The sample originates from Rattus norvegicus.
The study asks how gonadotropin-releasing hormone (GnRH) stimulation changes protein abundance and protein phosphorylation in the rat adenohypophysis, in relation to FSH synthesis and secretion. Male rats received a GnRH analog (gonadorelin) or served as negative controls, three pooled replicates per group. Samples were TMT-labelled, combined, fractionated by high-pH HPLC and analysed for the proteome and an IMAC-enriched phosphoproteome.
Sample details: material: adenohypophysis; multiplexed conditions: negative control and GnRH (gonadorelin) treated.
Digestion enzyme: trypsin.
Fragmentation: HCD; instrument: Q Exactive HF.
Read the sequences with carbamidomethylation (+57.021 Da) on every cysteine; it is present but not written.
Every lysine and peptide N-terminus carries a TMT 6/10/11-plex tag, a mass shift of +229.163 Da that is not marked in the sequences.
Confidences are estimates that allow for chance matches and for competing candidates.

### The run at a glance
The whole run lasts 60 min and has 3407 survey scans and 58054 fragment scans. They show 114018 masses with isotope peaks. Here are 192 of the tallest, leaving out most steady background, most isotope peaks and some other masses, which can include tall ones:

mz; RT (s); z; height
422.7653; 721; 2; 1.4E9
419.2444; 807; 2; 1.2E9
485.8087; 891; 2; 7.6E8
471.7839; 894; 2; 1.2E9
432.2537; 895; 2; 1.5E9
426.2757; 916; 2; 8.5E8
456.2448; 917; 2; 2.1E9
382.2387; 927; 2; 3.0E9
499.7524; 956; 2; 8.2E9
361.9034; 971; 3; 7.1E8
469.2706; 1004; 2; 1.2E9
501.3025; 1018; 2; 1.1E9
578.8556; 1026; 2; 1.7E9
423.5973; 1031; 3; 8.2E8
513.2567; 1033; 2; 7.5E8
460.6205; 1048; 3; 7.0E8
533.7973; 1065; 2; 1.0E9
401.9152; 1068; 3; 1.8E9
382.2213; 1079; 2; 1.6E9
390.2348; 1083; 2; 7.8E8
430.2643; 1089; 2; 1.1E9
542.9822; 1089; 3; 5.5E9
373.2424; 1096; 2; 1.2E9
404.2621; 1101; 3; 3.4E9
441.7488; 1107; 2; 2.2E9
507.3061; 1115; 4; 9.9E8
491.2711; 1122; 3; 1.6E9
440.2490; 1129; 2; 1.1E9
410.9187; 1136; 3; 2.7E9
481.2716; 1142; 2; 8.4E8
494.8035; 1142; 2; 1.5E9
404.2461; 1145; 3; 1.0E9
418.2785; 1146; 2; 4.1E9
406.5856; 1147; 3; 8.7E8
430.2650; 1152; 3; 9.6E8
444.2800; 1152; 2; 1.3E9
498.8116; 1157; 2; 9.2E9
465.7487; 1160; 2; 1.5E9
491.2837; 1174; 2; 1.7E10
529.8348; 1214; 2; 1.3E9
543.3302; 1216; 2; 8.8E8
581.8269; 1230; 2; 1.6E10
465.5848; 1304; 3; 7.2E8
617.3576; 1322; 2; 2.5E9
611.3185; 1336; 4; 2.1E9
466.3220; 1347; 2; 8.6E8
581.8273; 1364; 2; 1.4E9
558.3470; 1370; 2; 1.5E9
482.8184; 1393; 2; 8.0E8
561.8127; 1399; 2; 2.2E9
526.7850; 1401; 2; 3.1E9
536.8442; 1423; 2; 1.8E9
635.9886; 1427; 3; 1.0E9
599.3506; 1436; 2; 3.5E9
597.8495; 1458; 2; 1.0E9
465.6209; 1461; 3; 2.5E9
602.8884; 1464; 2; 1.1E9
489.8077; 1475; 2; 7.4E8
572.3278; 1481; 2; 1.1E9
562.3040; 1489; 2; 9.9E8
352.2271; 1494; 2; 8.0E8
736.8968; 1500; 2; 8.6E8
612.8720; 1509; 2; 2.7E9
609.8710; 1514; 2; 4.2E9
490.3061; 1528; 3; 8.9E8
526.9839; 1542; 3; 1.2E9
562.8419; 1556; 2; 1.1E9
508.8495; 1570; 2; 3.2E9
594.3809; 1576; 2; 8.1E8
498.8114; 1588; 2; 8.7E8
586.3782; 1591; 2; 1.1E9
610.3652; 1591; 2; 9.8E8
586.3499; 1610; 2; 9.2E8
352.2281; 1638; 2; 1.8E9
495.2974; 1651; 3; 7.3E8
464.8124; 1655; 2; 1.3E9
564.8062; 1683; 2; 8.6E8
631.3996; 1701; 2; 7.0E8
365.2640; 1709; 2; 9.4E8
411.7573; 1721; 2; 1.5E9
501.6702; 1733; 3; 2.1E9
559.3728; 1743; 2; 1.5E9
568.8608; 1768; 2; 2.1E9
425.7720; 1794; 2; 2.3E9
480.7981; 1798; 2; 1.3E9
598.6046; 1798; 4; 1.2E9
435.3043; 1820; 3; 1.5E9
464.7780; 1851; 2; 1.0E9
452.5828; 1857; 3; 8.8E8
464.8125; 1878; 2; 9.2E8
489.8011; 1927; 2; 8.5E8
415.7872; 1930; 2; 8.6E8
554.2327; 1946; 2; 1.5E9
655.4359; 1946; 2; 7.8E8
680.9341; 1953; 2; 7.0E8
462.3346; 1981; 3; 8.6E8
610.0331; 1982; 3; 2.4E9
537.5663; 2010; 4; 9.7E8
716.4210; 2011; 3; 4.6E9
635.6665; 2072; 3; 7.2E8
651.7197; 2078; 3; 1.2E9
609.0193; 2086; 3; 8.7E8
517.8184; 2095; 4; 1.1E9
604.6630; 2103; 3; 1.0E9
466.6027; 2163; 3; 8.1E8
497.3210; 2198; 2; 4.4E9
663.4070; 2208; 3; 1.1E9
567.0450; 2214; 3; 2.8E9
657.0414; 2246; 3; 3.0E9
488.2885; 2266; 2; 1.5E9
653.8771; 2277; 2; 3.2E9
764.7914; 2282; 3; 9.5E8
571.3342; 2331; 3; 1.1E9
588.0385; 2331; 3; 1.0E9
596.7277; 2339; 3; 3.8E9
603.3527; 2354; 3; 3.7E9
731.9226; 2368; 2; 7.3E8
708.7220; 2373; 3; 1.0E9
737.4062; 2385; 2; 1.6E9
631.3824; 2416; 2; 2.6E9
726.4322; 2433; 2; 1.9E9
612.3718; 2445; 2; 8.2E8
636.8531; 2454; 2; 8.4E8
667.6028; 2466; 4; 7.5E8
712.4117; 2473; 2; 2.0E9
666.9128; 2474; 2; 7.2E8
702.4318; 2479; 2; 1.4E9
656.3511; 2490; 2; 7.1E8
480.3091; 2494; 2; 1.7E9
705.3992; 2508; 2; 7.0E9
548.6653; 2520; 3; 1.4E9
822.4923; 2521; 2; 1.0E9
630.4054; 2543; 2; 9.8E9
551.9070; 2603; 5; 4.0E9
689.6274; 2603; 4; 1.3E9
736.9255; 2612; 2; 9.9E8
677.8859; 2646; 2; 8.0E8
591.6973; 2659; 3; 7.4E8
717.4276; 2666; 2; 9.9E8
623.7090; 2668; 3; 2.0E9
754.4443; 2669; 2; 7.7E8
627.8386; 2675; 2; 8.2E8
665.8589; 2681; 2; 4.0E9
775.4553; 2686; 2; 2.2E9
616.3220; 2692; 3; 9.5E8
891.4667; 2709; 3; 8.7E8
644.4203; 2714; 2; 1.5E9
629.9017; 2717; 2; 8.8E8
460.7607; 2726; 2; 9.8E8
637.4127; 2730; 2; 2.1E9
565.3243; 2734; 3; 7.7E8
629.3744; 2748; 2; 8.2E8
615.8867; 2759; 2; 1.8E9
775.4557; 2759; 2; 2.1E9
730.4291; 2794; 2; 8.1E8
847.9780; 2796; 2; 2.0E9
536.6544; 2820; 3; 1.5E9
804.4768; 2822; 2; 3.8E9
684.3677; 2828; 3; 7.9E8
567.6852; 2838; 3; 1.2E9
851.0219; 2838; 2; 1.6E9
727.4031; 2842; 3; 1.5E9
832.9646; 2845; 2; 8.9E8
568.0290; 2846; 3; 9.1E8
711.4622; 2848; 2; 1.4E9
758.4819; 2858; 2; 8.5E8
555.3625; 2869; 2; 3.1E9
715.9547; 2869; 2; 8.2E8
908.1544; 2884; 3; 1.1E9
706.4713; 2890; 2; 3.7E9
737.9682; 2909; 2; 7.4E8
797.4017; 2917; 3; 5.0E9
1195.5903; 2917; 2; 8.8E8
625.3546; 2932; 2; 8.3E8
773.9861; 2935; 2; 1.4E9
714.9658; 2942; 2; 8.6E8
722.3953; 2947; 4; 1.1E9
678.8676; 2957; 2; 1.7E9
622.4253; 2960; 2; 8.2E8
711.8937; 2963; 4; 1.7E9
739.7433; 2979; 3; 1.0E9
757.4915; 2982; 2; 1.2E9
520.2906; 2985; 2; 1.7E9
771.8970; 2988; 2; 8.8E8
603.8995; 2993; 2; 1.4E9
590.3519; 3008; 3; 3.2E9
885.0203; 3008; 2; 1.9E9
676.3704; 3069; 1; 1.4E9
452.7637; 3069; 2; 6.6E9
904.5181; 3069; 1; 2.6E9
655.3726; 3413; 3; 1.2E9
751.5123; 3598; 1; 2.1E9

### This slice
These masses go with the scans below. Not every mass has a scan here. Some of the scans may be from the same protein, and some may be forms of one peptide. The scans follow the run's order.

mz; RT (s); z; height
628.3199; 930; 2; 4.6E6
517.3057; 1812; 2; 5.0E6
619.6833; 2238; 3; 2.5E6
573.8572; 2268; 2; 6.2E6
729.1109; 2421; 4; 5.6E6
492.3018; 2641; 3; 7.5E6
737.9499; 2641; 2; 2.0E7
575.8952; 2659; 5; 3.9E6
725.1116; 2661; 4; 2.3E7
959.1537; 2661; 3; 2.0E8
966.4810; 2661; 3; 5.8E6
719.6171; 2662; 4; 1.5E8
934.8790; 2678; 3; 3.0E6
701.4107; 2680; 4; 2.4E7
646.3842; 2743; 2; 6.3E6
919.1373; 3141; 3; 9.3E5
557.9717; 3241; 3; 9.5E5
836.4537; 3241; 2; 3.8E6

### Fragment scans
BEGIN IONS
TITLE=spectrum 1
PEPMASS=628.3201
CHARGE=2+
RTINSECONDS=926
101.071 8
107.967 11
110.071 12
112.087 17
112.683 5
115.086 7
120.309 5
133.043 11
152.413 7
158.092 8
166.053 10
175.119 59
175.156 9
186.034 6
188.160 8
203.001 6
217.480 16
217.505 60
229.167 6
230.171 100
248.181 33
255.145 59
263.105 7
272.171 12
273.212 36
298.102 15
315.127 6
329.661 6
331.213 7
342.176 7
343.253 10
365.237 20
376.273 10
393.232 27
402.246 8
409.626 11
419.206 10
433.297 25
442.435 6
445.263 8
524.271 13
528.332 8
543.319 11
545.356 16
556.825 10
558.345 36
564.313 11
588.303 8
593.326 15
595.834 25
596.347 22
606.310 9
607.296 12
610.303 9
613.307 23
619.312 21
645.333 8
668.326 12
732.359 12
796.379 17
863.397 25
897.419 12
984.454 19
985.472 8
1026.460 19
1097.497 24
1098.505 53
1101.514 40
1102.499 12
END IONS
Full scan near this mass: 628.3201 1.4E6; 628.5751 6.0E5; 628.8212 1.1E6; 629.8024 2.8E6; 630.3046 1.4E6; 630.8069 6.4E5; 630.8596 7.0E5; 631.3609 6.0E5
Peak identities: 101.07 = imm Q, 112.09 = imm R-NH3, 158.09 = y1-NH3, 175.12 = y1, 230.17 = cleaved tag, 255.15 = y2-NH3, 272.17 = y2, 342.18 = y3-NH3, 365.24 = a1, 393.23 = b1, 524.27 = b2, 588.30 = y5, 619.31 = precursor-H2O²⁺, 645.33 = y6, 668.33 = b4, 732.36 = y7, 796.38 = b5, 863.40 = y8, 897.42 = b6, 984.45 = b7
Peptide call: YMSGQTSPR 0.99
Source protein: RAB guanine nucleotide exchange factor 1 (Rabgef1, A0A8I6ABA8)

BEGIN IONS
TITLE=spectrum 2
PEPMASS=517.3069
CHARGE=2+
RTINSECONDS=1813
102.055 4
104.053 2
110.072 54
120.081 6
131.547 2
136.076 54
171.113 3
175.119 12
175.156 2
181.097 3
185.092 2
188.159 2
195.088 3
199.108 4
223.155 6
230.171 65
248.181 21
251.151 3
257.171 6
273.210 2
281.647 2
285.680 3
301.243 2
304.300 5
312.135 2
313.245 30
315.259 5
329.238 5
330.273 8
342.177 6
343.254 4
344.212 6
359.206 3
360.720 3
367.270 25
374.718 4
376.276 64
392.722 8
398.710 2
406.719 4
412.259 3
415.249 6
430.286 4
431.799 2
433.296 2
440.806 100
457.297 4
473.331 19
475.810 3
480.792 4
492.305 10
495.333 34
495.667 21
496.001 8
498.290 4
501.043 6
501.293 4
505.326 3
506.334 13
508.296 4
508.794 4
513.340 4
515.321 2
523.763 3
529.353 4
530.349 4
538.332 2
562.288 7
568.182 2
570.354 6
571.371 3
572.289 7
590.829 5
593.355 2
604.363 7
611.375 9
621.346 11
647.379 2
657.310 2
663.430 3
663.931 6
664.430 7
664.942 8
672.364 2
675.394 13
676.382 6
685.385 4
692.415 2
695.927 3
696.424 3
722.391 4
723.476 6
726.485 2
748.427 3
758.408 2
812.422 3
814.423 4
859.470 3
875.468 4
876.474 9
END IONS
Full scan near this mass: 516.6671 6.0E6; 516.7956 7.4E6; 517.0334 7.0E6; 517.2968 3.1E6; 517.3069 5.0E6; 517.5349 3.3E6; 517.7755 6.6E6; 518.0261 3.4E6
Peak identities: 120.08 = imm F, 175.12 = y1, 230.17 = cleaved tag, 342.18 = y3-NH3, 344.21 = b1, 359.21 = y3, 457.30 = b2, 508.30 = precursor-H2O²⁺, 508.79 = precursor-NH3²⁺, 604.36 = b3, 675.39 = b4, 859.47 = b6
Peptide call: NLFAPSR 0.35 or another sequence or form 0.65
Source protein: phosphatidate phosphatase (Lpin2, A0A0G2JY62), if the peptide is right

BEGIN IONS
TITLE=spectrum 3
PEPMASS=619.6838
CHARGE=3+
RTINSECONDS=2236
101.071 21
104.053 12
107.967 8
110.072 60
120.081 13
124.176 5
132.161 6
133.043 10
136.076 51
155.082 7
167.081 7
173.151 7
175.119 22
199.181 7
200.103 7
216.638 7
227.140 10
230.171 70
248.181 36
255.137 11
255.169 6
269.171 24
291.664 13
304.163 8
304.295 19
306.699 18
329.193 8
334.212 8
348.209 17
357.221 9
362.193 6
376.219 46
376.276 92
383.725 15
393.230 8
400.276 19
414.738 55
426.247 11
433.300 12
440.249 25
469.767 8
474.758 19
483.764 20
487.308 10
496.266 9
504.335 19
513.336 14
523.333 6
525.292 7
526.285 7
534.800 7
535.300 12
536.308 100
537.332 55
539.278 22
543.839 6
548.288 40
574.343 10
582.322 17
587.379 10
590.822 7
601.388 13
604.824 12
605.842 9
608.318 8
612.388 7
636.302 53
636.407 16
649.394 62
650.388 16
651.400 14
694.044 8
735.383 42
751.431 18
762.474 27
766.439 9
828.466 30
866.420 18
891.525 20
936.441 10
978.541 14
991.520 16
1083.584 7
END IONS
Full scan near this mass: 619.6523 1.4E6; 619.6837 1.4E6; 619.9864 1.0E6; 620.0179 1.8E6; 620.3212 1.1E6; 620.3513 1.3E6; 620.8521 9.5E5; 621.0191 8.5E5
Peak identities: 101.07 = imm Q, 110.07 = imm H, 133.04 = imm C(cam), 230.17 = cleaved tag, 269.17 = b3²⁺, 376.22 = b5²⁺, 376.28 = y1, 400.28 = b2, 440.25 = b6²⁺, 474.76 = b7-H2O²⁺, 483.76 = b7²⁺, 536.31 = y2, 537.33 = b3, 539.28 = b8-H2O²⁺, 548.29 = b8²⁺, 604.82 = b9²⁺, 636.41 = b4, 649.39 = y3, 751.43 = b5, 762.47 = y4, 891.53 = y5, 978.54 = y6
Peptide call: GIHVDQSELLCK 0.99
Source protein: RAB guanine nucleotide exchange factor 1 (Rabgef1, A0A8I6ABA8)

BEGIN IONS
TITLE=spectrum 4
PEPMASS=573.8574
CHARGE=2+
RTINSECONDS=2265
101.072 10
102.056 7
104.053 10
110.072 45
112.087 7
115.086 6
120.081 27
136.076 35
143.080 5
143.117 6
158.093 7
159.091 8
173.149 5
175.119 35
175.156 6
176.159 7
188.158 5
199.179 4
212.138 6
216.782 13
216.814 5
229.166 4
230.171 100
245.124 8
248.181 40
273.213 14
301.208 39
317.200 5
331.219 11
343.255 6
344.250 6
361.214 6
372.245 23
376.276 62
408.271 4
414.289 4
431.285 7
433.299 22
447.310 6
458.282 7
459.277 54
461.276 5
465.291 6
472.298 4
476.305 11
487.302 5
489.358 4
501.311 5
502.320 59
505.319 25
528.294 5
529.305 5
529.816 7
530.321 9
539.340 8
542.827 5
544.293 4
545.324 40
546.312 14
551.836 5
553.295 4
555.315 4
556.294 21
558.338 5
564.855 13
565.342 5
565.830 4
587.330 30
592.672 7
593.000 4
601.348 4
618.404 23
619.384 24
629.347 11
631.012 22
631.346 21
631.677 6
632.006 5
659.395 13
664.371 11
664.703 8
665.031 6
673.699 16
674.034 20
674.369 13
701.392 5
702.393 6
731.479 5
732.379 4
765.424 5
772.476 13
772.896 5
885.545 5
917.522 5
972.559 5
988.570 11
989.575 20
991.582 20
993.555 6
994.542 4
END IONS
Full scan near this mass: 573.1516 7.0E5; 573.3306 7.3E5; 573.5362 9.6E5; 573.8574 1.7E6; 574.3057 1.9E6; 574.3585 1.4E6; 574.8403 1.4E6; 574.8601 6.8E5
Peak identities: 101.07 = imm Q, 112.09 = imm R-NH3, 158.09 = y1-NH3, 175.12 = y1, 230.17 = cleaved tag, 245.12 = y2-NH3, 317.20 = b1, 558.34 = b3, 564.86 = precursor-H2O²⁺, 565.34 = precursor-NH3²⁺, 659.40 = b4, 772.48 = b5, 885.55 = b6
Peptide call: SLQTLISR 0.90
Source protein: SPG11 vesicle trafficking associated, spatacsin (Spg11, A0A0G2JZP7)

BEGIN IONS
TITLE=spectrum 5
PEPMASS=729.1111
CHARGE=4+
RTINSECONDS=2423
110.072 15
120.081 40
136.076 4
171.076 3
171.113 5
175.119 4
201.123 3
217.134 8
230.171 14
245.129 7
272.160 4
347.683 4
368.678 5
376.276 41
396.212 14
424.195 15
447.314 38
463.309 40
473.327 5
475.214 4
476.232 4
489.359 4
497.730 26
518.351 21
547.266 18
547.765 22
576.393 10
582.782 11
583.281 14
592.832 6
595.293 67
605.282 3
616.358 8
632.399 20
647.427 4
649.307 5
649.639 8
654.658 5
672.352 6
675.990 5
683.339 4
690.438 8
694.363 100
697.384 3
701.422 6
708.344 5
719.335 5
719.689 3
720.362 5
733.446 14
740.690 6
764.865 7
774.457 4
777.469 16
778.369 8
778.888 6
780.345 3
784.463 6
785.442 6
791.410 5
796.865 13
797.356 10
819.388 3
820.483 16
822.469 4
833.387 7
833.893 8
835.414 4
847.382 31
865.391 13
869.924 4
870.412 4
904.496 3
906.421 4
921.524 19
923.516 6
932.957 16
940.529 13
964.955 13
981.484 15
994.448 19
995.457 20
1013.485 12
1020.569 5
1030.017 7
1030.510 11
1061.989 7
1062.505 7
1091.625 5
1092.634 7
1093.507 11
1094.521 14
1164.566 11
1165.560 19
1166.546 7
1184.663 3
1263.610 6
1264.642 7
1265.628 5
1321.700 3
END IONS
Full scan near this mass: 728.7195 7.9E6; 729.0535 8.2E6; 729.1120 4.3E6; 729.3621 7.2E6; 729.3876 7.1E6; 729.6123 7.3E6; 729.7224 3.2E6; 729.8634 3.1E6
Peak identities: 110.07 = imm H, 120.08 = imm F, 136.08 = imm Y, 230.17 = cleaved tag, 376.28 = y1, 463.31 = y2, 576.39 = y3, 592.83 = y8²⁺, 595.29 = b3, 675.99 = y15³⁺, 690.44 = y4, 694.36 = b4, 708.34 = y16³⁺, 740.69 = y17³⁺, 777.47 = y5, 791.41 = b5, 865.39 = b13²⁺, 923.52 = y6-NH3, 932.96 = y14-CH4SO²⁺, 940.53 = y6, 964.96 = y14²⁺, 981.48 = y15-CH4SO²⁺, 1013.49 = y15²⁺, 1184.66 = y8, 1321.70 = y9
Peptide call: SYDVPPPPM[+15.9949]EPDHPFYSNISK + a sodium ion in place of a proton (+21.982 Da) (site open) 0.55 or SYDVPPPPMEP[+15.9949]DHPFYSNISK + a sodium ion in place of a proton (+21.982 Da) (site open) 0.15 or SYDVPPPP[+15.9949]MEPDHPFYSNISK with a sodium ion in place of a proton (+21.982 Da) (unlocalised) 0.15 or another sequence or form 0.15
Source protein: Phosphoglycerate mutase 1 (Pgam1, P25113)

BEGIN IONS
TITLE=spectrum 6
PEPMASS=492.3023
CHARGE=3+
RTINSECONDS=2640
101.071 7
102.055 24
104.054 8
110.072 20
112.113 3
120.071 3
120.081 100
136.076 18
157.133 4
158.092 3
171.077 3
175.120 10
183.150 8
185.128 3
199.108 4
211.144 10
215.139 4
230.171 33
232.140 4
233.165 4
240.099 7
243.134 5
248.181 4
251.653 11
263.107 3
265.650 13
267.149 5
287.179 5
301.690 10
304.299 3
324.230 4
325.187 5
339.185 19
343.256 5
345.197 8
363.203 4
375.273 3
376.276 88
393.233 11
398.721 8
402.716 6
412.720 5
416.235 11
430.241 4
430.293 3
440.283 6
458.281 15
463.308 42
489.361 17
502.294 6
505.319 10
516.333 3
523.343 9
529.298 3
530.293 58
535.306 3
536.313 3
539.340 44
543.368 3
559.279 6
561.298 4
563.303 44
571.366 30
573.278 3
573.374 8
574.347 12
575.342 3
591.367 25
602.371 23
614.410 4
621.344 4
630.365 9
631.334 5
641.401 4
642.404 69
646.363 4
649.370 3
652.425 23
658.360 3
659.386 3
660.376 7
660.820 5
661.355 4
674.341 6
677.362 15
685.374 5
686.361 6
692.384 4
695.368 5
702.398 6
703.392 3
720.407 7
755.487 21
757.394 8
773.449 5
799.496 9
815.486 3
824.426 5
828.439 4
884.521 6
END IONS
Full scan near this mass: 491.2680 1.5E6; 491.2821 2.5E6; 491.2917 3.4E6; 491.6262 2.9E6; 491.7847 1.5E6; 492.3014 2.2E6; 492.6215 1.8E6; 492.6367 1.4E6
Peak identities: 101.07 = imm Q, 102.06 = imm E, 230.17 = cleaved tag, 287.18 = y3-H2O²⁺, 345.20 = b1, 376.28 = y1, 458.28 = b2, 463.31 = y2, 543.37 = a3, 571.37 = b3, 591.37 = y3, 614.41 = a4, 642.40 = b4, 702.40 = y4-H2O, 720.41 = y4, 755.49 = b5, 815.49 = y5-H2O
Peptide call: DLLALEQSK 0.99
Source protein: Pyruvate dehydrogenase phosphatase regulatory subunit, mitochondrial (Pdpr, A0A8I5ZQQ3)

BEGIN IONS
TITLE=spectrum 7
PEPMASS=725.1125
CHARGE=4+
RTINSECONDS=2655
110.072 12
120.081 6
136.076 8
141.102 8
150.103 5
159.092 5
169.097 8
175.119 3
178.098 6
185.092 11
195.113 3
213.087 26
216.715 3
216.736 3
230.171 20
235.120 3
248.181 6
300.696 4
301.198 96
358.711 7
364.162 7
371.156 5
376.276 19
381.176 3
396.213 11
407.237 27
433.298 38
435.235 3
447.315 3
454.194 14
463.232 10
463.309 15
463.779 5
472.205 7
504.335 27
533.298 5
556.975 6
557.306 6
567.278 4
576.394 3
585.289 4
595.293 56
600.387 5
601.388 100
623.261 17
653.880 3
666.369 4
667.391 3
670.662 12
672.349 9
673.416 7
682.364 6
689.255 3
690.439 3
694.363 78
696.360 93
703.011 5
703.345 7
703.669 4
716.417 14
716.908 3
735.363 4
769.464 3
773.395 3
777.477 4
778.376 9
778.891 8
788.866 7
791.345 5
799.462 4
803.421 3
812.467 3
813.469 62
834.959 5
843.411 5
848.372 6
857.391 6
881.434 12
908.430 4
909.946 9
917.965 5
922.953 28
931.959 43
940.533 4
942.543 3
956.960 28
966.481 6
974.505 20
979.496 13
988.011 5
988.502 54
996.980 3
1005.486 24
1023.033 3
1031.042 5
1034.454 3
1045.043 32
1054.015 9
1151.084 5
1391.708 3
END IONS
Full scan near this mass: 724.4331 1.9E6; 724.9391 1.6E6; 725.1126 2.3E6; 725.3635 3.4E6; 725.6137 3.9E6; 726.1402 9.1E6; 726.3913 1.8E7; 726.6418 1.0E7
Peak identities: 110.07 = imm H, 120.08 = imm F, 136.08 = imm Y, 230.17 = cleaved tag, 376.28 = y1, 463.31 = y2, 576.39 = y3, 595.29 = b3, 666.37 = a4, 670.66 = y15³⁺, 673.42 = y4-NH3, 689.26 = internal PPMEPD[+21.9819], 690.44 = y4, 694.36 = b4, 703.01 = y16³⁺, 703.35 = y16³⁺ iso1, 735.36 = y17³⁺, 777.48 = y5, 857.39 = b13²⁺, 908.43 = y13²⁺, 940.53 = y6, 956.96 = y14²⁺, 966.48 = precursor³⁺, 996.98 = y15-NH3²⁺, 1005.49 = y15²⁺, 1054.02 = y16²⁺
Peptide call: SYDVPPPPMEPDHPFYSNISK with a sodium ion in place of a proton (+21.982 Da) (unlocalised) 0.90
Source protein: Phosphoglycerate mutase 1 (Pgam1, P25113)

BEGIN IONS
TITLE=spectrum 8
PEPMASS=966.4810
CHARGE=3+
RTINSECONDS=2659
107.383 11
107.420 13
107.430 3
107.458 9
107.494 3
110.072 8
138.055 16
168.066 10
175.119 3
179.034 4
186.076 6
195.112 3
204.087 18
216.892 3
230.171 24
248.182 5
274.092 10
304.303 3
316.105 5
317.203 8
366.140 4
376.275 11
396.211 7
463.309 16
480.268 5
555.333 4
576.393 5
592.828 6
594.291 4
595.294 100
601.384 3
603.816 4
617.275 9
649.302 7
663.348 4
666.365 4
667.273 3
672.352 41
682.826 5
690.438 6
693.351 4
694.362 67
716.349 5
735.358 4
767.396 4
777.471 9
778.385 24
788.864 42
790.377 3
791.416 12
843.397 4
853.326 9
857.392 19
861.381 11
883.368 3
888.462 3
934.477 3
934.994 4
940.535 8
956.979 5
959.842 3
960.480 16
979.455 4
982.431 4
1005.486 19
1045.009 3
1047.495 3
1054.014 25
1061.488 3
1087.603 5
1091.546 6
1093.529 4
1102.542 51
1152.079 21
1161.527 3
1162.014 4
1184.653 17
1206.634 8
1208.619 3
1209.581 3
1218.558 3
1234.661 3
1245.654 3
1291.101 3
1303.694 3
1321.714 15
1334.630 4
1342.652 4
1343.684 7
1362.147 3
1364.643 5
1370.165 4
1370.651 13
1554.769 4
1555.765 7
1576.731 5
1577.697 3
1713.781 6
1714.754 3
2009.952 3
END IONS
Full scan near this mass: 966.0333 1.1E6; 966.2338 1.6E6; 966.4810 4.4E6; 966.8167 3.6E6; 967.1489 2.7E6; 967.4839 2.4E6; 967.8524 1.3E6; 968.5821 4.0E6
Same neutral mass as scan 7, in a different charge state and at about the same time. A modification may sit on another residue here, which would move the fragments between the two sites. The peaks in common include scan 7's y1, y2, y3, y4, y5, y6, y15²⁺ and y16²⁺.
Peak identities: 110.07 = imm H, 195.11 = internal PP, 230.17 = cleaved tag, 317.20 = b1, 376.28 = y1, 463.31 = y2, 480.27 = b2, 576.39 = y3, 592.83 = y8²⁺, 595.29 = b3, 666.37 = a4, 690.44 = y4, 694.36 = b4, 767.40 = y11²⁺, 777.47 = y5, 791.42 = b5, 857.39 = b13²⁺, 888.46 = b6, 940.54 = y6, 960.48 = precursor-H2O³⁺, 979.46 = b15²⁺, 1005.49 = y15²⁺, 1045.01 = y16-H2O²⁺, 1054.01 = y16²⁺, 1087.60 = y7, 1093.53 = y17-H2O²⁺, 1102.54 = y17²⁺, 1152.08 = y18²⁺, 1161.53 = b18²⁺, 1184.65 = y8, 1209.58 = y19²⁺, 1303.69 = y9-H2O, 1321.71 = y9, 1364.64 = b10, 1576.73 = b12, 1713.78 = b13, 2009.95 = y15
Peptide call: SYDVPPPPMEPDHPFYSNISK + a sodium ion in place of a proton (+21.982 Da) (site open) 0.90
Source protein: Phosphoglycerate mutase 1 (Pgam1, P25113)

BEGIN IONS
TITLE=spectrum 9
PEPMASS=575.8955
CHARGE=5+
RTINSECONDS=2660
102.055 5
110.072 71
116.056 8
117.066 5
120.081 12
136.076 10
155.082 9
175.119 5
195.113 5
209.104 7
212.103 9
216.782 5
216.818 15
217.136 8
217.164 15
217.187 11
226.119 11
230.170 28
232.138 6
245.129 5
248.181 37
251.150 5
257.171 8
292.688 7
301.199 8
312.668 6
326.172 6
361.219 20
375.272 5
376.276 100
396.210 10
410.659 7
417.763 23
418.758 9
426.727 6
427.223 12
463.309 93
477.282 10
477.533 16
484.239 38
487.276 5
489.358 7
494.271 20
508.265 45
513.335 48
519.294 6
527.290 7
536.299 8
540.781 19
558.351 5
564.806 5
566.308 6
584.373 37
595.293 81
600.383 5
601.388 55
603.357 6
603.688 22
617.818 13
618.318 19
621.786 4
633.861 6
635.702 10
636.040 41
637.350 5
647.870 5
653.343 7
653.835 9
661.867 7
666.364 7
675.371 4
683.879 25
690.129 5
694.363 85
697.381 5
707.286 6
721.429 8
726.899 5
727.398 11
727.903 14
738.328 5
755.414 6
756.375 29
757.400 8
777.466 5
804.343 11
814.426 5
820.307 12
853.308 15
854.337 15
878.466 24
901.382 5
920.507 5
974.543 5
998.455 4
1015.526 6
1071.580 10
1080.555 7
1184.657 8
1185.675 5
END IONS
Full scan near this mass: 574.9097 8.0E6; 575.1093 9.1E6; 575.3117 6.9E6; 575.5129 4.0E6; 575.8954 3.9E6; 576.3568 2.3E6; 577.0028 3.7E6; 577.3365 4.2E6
Relative to scan 7, the neutral mass is about 21.98 Da lighter. The peaks in common include that scan's b3, b4, y1, y2 and y5.
Peak identities: 102.06 = imm E, 110.07 = imm H, 120.08 = imm F, 136.08 = imm Y, 230.17 = cleaved tag, 376.28 = y1, 463.31 = y2, 595.29 = b3, 666.36 = a4, 694.36 = b4, 707.29 = internal PMEPDH, 777.47 = y5, 1184.66 = y8
Peptide call: SYDVPPPPMEPDHPFYSNISK 0.90
Source protein: Phosphoglycerate mutase 1 (Pgam1, P25113)

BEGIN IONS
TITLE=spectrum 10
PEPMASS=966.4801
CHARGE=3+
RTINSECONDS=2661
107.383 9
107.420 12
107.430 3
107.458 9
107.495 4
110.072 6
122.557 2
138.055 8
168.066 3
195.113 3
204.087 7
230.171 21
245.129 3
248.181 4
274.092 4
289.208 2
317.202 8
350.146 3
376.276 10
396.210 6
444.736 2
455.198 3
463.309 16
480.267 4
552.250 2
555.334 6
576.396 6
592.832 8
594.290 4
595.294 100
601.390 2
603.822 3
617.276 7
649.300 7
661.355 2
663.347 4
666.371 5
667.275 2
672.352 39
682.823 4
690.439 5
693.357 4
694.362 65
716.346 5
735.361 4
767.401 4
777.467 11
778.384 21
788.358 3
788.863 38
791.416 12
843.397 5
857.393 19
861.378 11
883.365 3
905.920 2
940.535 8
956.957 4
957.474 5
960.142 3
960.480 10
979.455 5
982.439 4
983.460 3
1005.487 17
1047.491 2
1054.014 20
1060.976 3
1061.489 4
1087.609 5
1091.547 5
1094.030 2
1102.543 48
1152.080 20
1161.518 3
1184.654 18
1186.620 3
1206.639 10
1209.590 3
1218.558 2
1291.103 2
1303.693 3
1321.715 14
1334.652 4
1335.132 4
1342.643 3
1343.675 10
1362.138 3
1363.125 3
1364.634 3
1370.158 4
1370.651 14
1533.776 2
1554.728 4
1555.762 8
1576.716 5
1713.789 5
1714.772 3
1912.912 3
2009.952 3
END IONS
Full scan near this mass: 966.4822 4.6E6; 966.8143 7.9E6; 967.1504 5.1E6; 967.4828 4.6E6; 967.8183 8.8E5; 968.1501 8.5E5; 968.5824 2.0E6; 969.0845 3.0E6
The same neutral mass as scan 7, in a different charge state and at about the same time. A modification may sit on another residue here, which would move the fragments between the two sites. The peaks in common include scan 7's y2, y3, y4, y5, y6, y14²⁺, y15²⁺ and y16²⁺.
Peak identities: 110.07 = imm H, 195.11 = internal PP, 230.17 = cleaved tag, 245.13 = internal PF, 289.21 = a1, 317.20 = b1, 350.15 = internal PDH, 376.28 = y1, 463.31 = y2, 480.27 = b2, 576.40 = y3, 592.83 = y8²⁺, 595.29 = b3, 661.36 = y9²⁺, 666.37 = a4, 690.44 = y4, 694.36 = b4, 767.40 = y11²⁺, 777.47 = y5, 791.42 = b5, 857.39 = b13²⁺, 905.92 = b14²⁺, 940.54 = y6, 956.96 = y14²⁺, 960.48 = precursor-H2O³⁺, 979.46 = b15²⁺, 1005.49 = y15²⁺, 1054.01 = y16²⁺, 1060.98 = b16²⁺, 1087.61 = y7, 1094.03 = y17-NH3²⁺, 1102.54 = y17²⁺, 1152.08 = y18²⁺, 1161.52 = b18²⁺, 1184.65 = y8, 1209.59 = y19²⁺, 1291.10 = y20²⁺, 1303.69 = y9-H2O, 1321.72 = y9, 1364.63 = b10, 1533.78 = y11, 1576.72 = b12, 1713.79 = b13, 1912.91 = y14, 2009.95 = y15
Peptide call: SYDVPPPPMEPDHPFYSNISK, carrying a sodium ion in place of a proton (+21.982 Da) at an undetermined site 0.90
Source protein: Phosphoglycerate mutase 1 (Pgam1, P25113)

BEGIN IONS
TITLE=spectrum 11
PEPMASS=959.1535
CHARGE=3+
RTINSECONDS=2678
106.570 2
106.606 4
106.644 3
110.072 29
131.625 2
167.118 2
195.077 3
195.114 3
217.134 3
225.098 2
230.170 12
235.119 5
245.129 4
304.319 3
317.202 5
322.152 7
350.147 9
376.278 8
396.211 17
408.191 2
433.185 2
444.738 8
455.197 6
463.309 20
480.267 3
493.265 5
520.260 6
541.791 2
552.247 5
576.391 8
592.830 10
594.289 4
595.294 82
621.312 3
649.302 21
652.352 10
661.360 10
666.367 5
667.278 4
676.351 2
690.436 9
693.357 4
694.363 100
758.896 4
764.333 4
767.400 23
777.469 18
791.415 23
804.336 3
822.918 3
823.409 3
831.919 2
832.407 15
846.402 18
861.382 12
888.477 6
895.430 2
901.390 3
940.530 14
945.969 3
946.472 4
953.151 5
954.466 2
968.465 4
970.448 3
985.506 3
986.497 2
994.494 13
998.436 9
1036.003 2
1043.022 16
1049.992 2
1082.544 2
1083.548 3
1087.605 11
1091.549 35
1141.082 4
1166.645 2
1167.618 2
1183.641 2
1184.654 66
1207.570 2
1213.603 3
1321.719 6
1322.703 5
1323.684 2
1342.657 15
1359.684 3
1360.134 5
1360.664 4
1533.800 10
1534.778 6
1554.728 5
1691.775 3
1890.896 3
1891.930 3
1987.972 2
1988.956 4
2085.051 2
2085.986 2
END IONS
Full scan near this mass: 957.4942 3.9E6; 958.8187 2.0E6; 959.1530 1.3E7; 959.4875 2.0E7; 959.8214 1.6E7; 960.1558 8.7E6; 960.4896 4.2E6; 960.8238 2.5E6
Same neutral mass as scan 9, at another charge and at about the same time. The peaks in common include that scan's b3, b4, y1, y2, y5 and y8.
Peak identities: 110.07 = imm H, 167.12 = internal PP-CO, 195.11 = internal PP, 217.13 = internal PF-CO, 230.17 = cleaved tag, 235.12 = internal HP, 245.13 = internal PF, 317.20 = b1, 350.15 = internal PDH, 376.28 = y1, 408.19 = internal PFY, 455.20 = internal PPME, 463.31 = y2, 480.27 = b2, 520.26 = internal PPPPM, 552.25 = internal PPPME, 576.39 = y3, 592.83 = y8²⁺, 595.29 = b3, 649.30 = internal PPPPME, 652.35 = y9-H2O²⁺, 661.36 = y9²⁺, 666.37 = a4, 667.28 = internal PPMEPD, 676.35 = b4-H2O, 690.44 = y4, 694.36 = b4, 767.40 = y11²⁺, 777.47 = y5, 791.42 = b5, 822.92 = y12-H2O²⁺, 823.41 = y12-NH3²⁺, 831.92 = y12²⁺, 846.40 = b13²⁺, 888.48 = b6, 940.53 = y6, 945.97 = y14²⁺, 946.47 = y14²⁺ iso1, 953.15 = precursor-H2O³⁺, 968.47 = b15²⁺, 994.49 = y15²⁺, 1043.02 = y16²⁺, 1049.99 = b16²⁺, 1082.54 = y17-H2O²⁺, 1087.61 = y7, 1091.55 = y17²⁺, 1141.08 = y18²⁺, 1166.65 = y8-H2O, 1167.62 = y8-NH3, 1184.65 = y8, 1213.60 = b9, 1321.72 = y9, 1342.66 = b10, 1533.80 = y11, 1554.73 = b12, 1987.97 = y15, 2085.05 = y16
Peptide call: SYDVPPPPMEPDHPFYSNISK 0.99
Source protein: Phosphoglycerate mutase 1 (Pgam1, P25113)

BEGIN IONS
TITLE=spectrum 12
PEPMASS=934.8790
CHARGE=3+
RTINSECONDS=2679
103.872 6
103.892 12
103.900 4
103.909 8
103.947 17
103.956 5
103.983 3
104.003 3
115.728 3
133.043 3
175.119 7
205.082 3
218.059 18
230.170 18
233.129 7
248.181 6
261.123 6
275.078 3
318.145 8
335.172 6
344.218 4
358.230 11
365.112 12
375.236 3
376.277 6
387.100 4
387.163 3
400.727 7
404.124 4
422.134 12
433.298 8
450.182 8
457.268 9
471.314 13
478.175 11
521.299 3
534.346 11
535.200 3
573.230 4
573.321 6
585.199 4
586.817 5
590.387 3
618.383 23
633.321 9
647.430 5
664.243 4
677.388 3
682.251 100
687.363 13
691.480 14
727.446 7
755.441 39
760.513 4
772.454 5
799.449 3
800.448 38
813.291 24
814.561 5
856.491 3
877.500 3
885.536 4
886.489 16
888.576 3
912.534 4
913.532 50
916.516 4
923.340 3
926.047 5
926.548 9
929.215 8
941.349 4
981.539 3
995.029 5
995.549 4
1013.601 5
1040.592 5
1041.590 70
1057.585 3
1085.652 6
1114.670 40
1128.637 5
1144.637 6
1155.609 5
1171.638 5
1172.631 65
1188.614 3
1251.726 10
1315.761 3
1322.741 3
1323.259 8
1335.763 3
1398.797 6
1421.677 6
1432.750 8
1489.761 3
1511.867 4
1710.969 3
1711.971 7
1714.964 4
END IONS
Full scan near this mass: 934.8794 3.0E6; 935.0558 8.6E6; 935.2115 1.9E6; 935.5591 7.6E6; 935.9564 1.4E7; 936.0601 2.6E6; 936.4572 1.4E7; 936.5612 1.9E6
Peak identities: 175.12 = y1, 230.17 = cleaved tag, 344.22 = b1, 375.24 = y3, 633.32 = y5, 691.48 = b6²⁺, 814.56 = b3, 929.22 = precursor-NH3³⁺, 995.03 = y15²⁺, 1085.65 = b13²⁺, 1421.68 = y12
Peptide call: NLKPIKPMQFLGDEETVR 0.90
Source protein: Phosphoglycerate mutase 1 (Pgam1, P25113)
Likely co-fragmented peptide: QLFHPEQLITGK, 2+, precursor 935.06. Ions: 376.28 = y1, 433.30 = y2, 471.31 = b2, 534.35 = y3, 618.38 = b3, 647.43 = y4, 755.44 = b4, 760.51 = y5, 888.58 = y6, 981.54 = b6, 1114.67 = y8, 1251.73 = y9, 1335.76 = b9, 1398.80 = y10

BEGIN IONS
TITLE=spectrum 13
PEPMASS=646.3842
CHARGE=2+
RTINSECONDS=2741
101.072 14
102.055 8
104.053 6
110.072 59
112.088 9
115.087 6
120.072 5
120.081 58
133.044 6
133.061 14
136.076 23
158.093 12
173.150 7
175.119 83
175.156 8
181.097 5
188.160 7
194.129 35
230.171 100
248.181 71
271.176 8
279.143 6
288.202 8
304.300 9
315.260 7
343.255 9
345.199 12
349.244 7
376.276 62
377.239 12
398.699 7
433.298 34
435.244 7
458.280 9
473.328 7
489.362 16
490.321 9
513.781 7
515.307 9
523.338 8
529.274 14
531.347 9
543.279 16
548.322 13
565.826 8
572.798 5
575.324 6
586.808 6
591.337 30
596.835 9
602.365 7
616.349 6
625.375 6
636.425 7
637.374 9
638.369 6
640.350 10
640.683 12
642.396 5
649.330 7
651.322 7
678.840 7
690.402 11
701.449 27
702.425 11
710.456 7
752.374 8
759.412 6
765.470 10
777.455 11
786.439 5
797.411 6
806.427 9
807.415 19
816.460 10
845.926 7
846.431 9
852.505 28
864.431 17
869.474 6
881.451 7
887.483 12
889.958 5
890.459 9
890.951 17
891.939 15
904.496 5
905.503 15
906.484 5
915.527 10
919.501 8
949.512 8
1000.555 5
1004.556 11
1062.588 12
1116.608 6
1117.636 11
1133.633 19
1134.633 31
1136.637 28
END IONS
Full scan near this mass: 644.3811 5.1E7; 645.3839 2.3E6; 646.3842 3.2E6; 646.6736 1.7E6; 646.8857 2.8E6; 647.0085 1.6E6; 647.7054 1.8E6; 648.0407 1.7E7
Peak identities: 101.07 = imm Q, 112.09 = imm R-NH3, 120.08 = imm F, 158.09 = y1-NH3, 175.12 = y1, 230.17 = cleaved tag, 271.18 = y2-NH3, 288.20 = y2, 349.24 = a1, 377.24 = b1, 591.34 = b3, 602.37 = y5, 637.37 = precursor-H2O²⁺, 690.40 = b4, 759.41 = b5-H2O, 816.46 = y7, 887.48 = b6-H2O, 905.50 = b6, 915.53 = y8, 1004.56 = b7, 1117.64 = b8
Peptide call: FVDVSQVIR 0.99
Source protein: Glutathione hydrolase 1 proenzyme (Ggt1, P07314)

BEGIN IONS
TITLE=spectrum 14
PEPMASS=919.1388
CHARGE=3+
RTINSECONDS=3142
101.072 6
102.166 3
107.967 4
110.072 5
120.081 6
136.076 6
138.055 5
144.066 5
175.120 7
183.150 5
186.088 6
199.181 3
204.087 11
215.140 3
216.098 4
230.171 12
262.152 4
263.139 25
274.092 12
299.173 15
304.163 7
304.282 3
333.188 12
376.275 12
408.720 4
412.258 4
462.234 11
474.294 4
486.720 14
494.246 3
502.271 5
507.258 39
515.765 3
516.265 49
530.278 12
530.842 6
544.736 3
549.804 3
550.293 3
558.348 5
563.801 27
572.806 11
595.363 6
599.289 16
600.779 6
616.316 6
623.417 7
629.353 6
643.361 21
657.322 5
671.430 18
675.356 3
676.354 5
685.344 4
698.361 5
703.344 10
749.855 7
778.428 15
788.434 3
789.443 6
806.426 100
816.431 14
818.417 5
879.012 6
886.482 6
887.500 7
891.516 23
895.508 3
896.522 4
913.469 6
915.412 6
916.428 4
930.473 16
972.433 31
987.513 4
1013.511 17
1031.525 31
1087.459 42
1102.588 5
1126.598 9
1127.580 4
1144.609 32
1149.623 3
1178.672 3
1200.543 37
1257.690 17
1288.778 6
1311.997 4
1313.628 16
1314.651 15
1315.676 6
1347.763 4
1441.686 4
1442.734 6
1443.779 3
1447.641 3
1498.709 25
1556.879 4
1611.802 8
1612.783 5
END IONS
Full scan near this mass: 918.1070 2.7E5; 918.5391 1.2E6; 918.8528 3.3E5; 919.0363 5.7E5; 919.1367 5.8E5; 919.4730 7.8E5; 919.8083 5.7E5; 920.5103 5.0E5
Peak identities: 101.07 = imm Q, 110.07 = imm H, 175.12 = y1, 230.17 = cleaved tag, 262.15 = y2, 299.17 = internal IGQ, 333.19 = y3, 412.26 = internal LIGQ, 462.23 = y4, 486.72 = y9²⁺, 599.29 = y5, 600.78 = y11²⁺, 616.32 = b3, 657.32 = y12²⁺, 675.36 = a4, 685.34 = b4-H2O, 698.36 = y6, 703.34 = b4, 749.86 = y14²⁺, 788.43 = a5, 816.43 = b5, 913.47 = y17²⁺, 915.41 = y8, 930.47 = b6, 972.43 = y9, 1013.51 = b7-H2O, 1031.53 = b7, 1087.46 = y10, 1126.60 = b8-H2O, 1127.58 = b8-NH3, 1144.61 = b8, 1200.54 = y11, 1257.69 = b9, 1313.63 = y12, 1441.69 = y13, 1498.71 = y14, 1611.80 = y15
Peptide call: EQESLNTLIGQLLDGGCVHEASR 0.99
Source protein: SPG11 vesicle trafficking associated, spatacsin (Spg11, A0A0G2JZP7)

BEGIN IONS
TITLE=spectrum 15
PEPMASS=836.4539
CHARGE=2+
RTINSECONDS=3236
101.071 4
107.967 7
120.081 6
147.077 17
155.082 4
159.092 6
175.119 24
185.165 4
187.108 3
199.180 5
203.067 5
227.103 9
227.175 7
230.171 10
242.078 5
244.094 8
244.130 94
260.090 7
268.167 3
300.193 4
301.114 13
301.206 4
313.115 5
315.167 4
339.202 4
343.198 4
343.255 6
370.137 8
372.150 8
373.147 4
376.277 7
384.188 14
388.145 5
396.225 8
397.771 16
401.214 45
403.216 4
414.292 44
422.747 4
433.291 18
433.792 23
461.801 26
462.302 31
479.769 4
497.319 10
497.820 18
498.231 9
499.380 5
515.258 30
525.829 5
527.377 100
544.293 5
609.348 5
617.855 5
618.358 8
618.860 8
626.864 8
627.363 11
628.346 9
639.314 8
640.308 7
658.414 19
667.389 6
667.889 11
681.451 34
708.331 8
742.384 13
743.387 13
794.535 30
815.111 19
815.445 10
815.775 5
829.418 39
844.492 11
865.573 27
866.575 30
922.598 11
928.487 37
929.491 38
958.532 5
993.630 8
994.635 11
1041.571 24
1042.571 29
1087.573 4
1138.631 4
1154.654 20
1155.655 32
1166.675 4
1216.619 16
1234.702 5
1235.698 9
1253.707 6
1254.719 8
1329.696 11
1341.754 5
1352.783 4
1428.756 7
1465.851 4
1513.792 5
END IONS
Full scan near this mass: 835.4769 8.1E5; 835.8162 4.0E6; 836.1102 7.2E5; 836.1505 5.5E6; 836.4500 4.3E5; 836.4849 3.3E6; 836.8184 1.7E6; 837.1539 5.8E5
Peak identities: 101.07 = imm Q, 120.08 = imm F, 147.08 = y1, 159.09 = imm W, 227.10 = y2-NH3, 230.17 = cleaved tag, 244.13 = y2, 301.21 = b1, 343.20 = y3, 414.29 = b2, 658.41 = b4, 844.49 = b5, 958.53 = b6, 1087.57 = b7, 1216.62 = b8, 1329.70 = b9, 1428.76 = b10
Peptide call: ALPFWNEEIVPQ 0.99
Source protein: Phosphoglycerate mutase 1 (Pgam1, P25113)

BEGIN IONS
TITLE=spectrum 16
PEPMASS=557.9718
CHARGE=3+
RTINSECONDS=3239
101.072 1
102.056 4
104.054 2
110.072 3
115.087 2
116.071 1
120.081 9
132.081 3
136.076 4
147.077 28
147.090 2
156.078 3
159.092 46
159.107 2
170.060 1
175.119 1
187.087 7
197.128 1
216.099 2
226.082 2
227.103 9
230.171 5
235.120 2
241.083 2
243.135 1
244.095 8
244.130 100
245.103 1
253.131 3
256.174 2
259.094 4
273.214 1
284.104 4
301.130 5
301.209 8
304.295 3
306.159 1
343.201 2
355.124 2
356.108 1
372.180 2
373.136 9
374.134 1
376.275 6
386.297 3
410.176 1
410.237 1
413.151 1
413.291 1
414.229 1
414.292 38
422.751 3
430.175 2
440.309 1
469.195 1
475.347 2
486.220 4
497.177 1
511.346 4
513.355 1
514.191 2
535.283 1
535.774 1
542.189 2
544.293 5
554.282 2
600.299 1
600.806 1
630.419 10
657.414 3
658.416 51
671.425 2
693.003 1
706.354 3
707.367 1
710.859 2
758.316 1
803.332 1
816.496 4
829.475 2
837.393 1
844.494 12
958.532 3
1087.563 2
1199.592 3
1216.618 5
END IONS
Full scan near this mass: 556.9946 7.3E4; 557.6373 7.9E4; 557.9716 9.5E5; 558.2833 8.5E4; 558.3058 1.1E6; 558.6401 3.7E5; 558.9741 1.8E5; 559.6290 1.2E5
Same neutral mass as scan 15, at another charge and at about the same time. Shared peaks include scan 15's b2, b4, b5, b6, b8, y1, y2 and y3.
Peak identities: 101.07 = imm Q, 102.06 = imm E, 120.08 = imm F, 147.08 = y1, 159.09 = imm W, 197.13 = internal VP, 216.10 = internal NE-CO, 226.08 = internal NE-H2O, 227.10 = y2-NH3, 230.17 = cleaved tag, 241.08 = internal EE-H2O, 243.14 = internal EI, 244.10 = internal NE, 244.13 = y2, 259.09 = internal EE, 273.21 = a1, 301.13 = internal WN, 301.21 = b1, 343.20 = y3, 355.12 = internal NEE-H2O, 372.18 = internal EEI, 373.14 = internal NEE, 386.30 = a2, 414.29 = b2, 430.18 = internal WNE, 486.22 = internal NEEI, 511.35 = b3, 544.29 = internal LPFW, 630.42 = a4, 658.42 = b4, 816.50 = a5, 844.49 = b5, 958.53 = b6, 1199.59 = b8-NH3, 1216.62 = b8
Peptide call: ALPFWNEEIVPQ 0.99
Source protein: Phosphoglycerate mutase 1 (Pgam1, P25113)

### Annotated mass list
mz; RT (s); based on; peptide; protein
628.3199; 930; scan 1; YMSGQTSPR; Rabgef1
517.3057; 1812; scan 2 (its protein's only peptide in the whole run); NLFAPSR (only a guess); Lpin2, if the peptide is right (rests on one peptide)
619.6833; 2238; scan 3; GIHVDQSELLCK; Rabgef1
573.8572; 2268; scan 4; SLQTLISR; Spg11
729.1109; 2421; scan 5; SYDVPPPPM[+15.9949]EPDHPFYSNISK with a sodium ion in place of a proton (+21.982 Da); the site is not settled (site uncertain); Pgam1
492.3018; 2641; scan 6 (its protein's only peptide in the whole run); DLLALEQSK; Pdpr (rests on one peptide)
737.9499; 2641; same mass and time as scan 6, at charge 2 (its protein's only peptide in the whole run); DLLALEQSK; Pdpr (rests on one peptide)
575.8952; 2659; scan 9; SYDVPPPPMEPDHPFYSNISK; Pgam1
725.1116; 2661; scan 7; SYDVPPPPMEPDHPFYSNISK with a sodium ion in place of a proton (+21.982 Da) (unlocalised); Pgam1
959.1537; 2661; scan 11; SYDVPPPPMEPDHPFYSNISK; Pgam1
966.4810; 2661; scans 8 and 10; SYDVPPPPMEPDHPFYSNISK + a sodium ion in place of a proton (+21.982 Da) (site open); Pgam1
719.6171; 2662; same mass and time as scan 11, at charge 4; SYDVPPPPMEPDHPFYSNISK; Pgam1
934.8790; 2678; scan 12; NLKPIKPMQFLGDEETVR; Pgam1
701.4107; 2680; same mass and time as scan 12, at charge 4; NLKPIKPMQFLGDEETVR; Pgam1
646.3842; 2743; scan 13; FVDVSQVIR; Ggt1
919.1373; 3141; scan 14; EQESLNTLIGQLLDGGCVHEASR; Spg11
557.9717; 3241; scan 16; ALPFWNEEIVPQ; Pgam1
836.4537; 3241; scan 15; ALPFWNEEIVPQ; Pgam1

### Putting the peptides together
- Scans 1 and 3: 2 peptides of RAB guanine nucleotide exchange factor 1 (Rabgef1, A0A8I6ABA8). These scans cover residues 33-44 and 408-416 of its 515 residues.
- Scans 4 and 14: 2 peptides of SPG11 vesicle trafficking associated, spatacsin (Spg11, A0A0G2JZP7). These scans cover residues 1895-1917 and 1998-2005 of its 2465 residues.
- Scans 5, 7, 8, 9, 10, 11, 12, 15 and 16: 3 peptides of Phosphoglycerate mutase 1 (Pgam1, P25113). These scans cover residues 118-138, 163-174 and 223-240 of its 254 residues.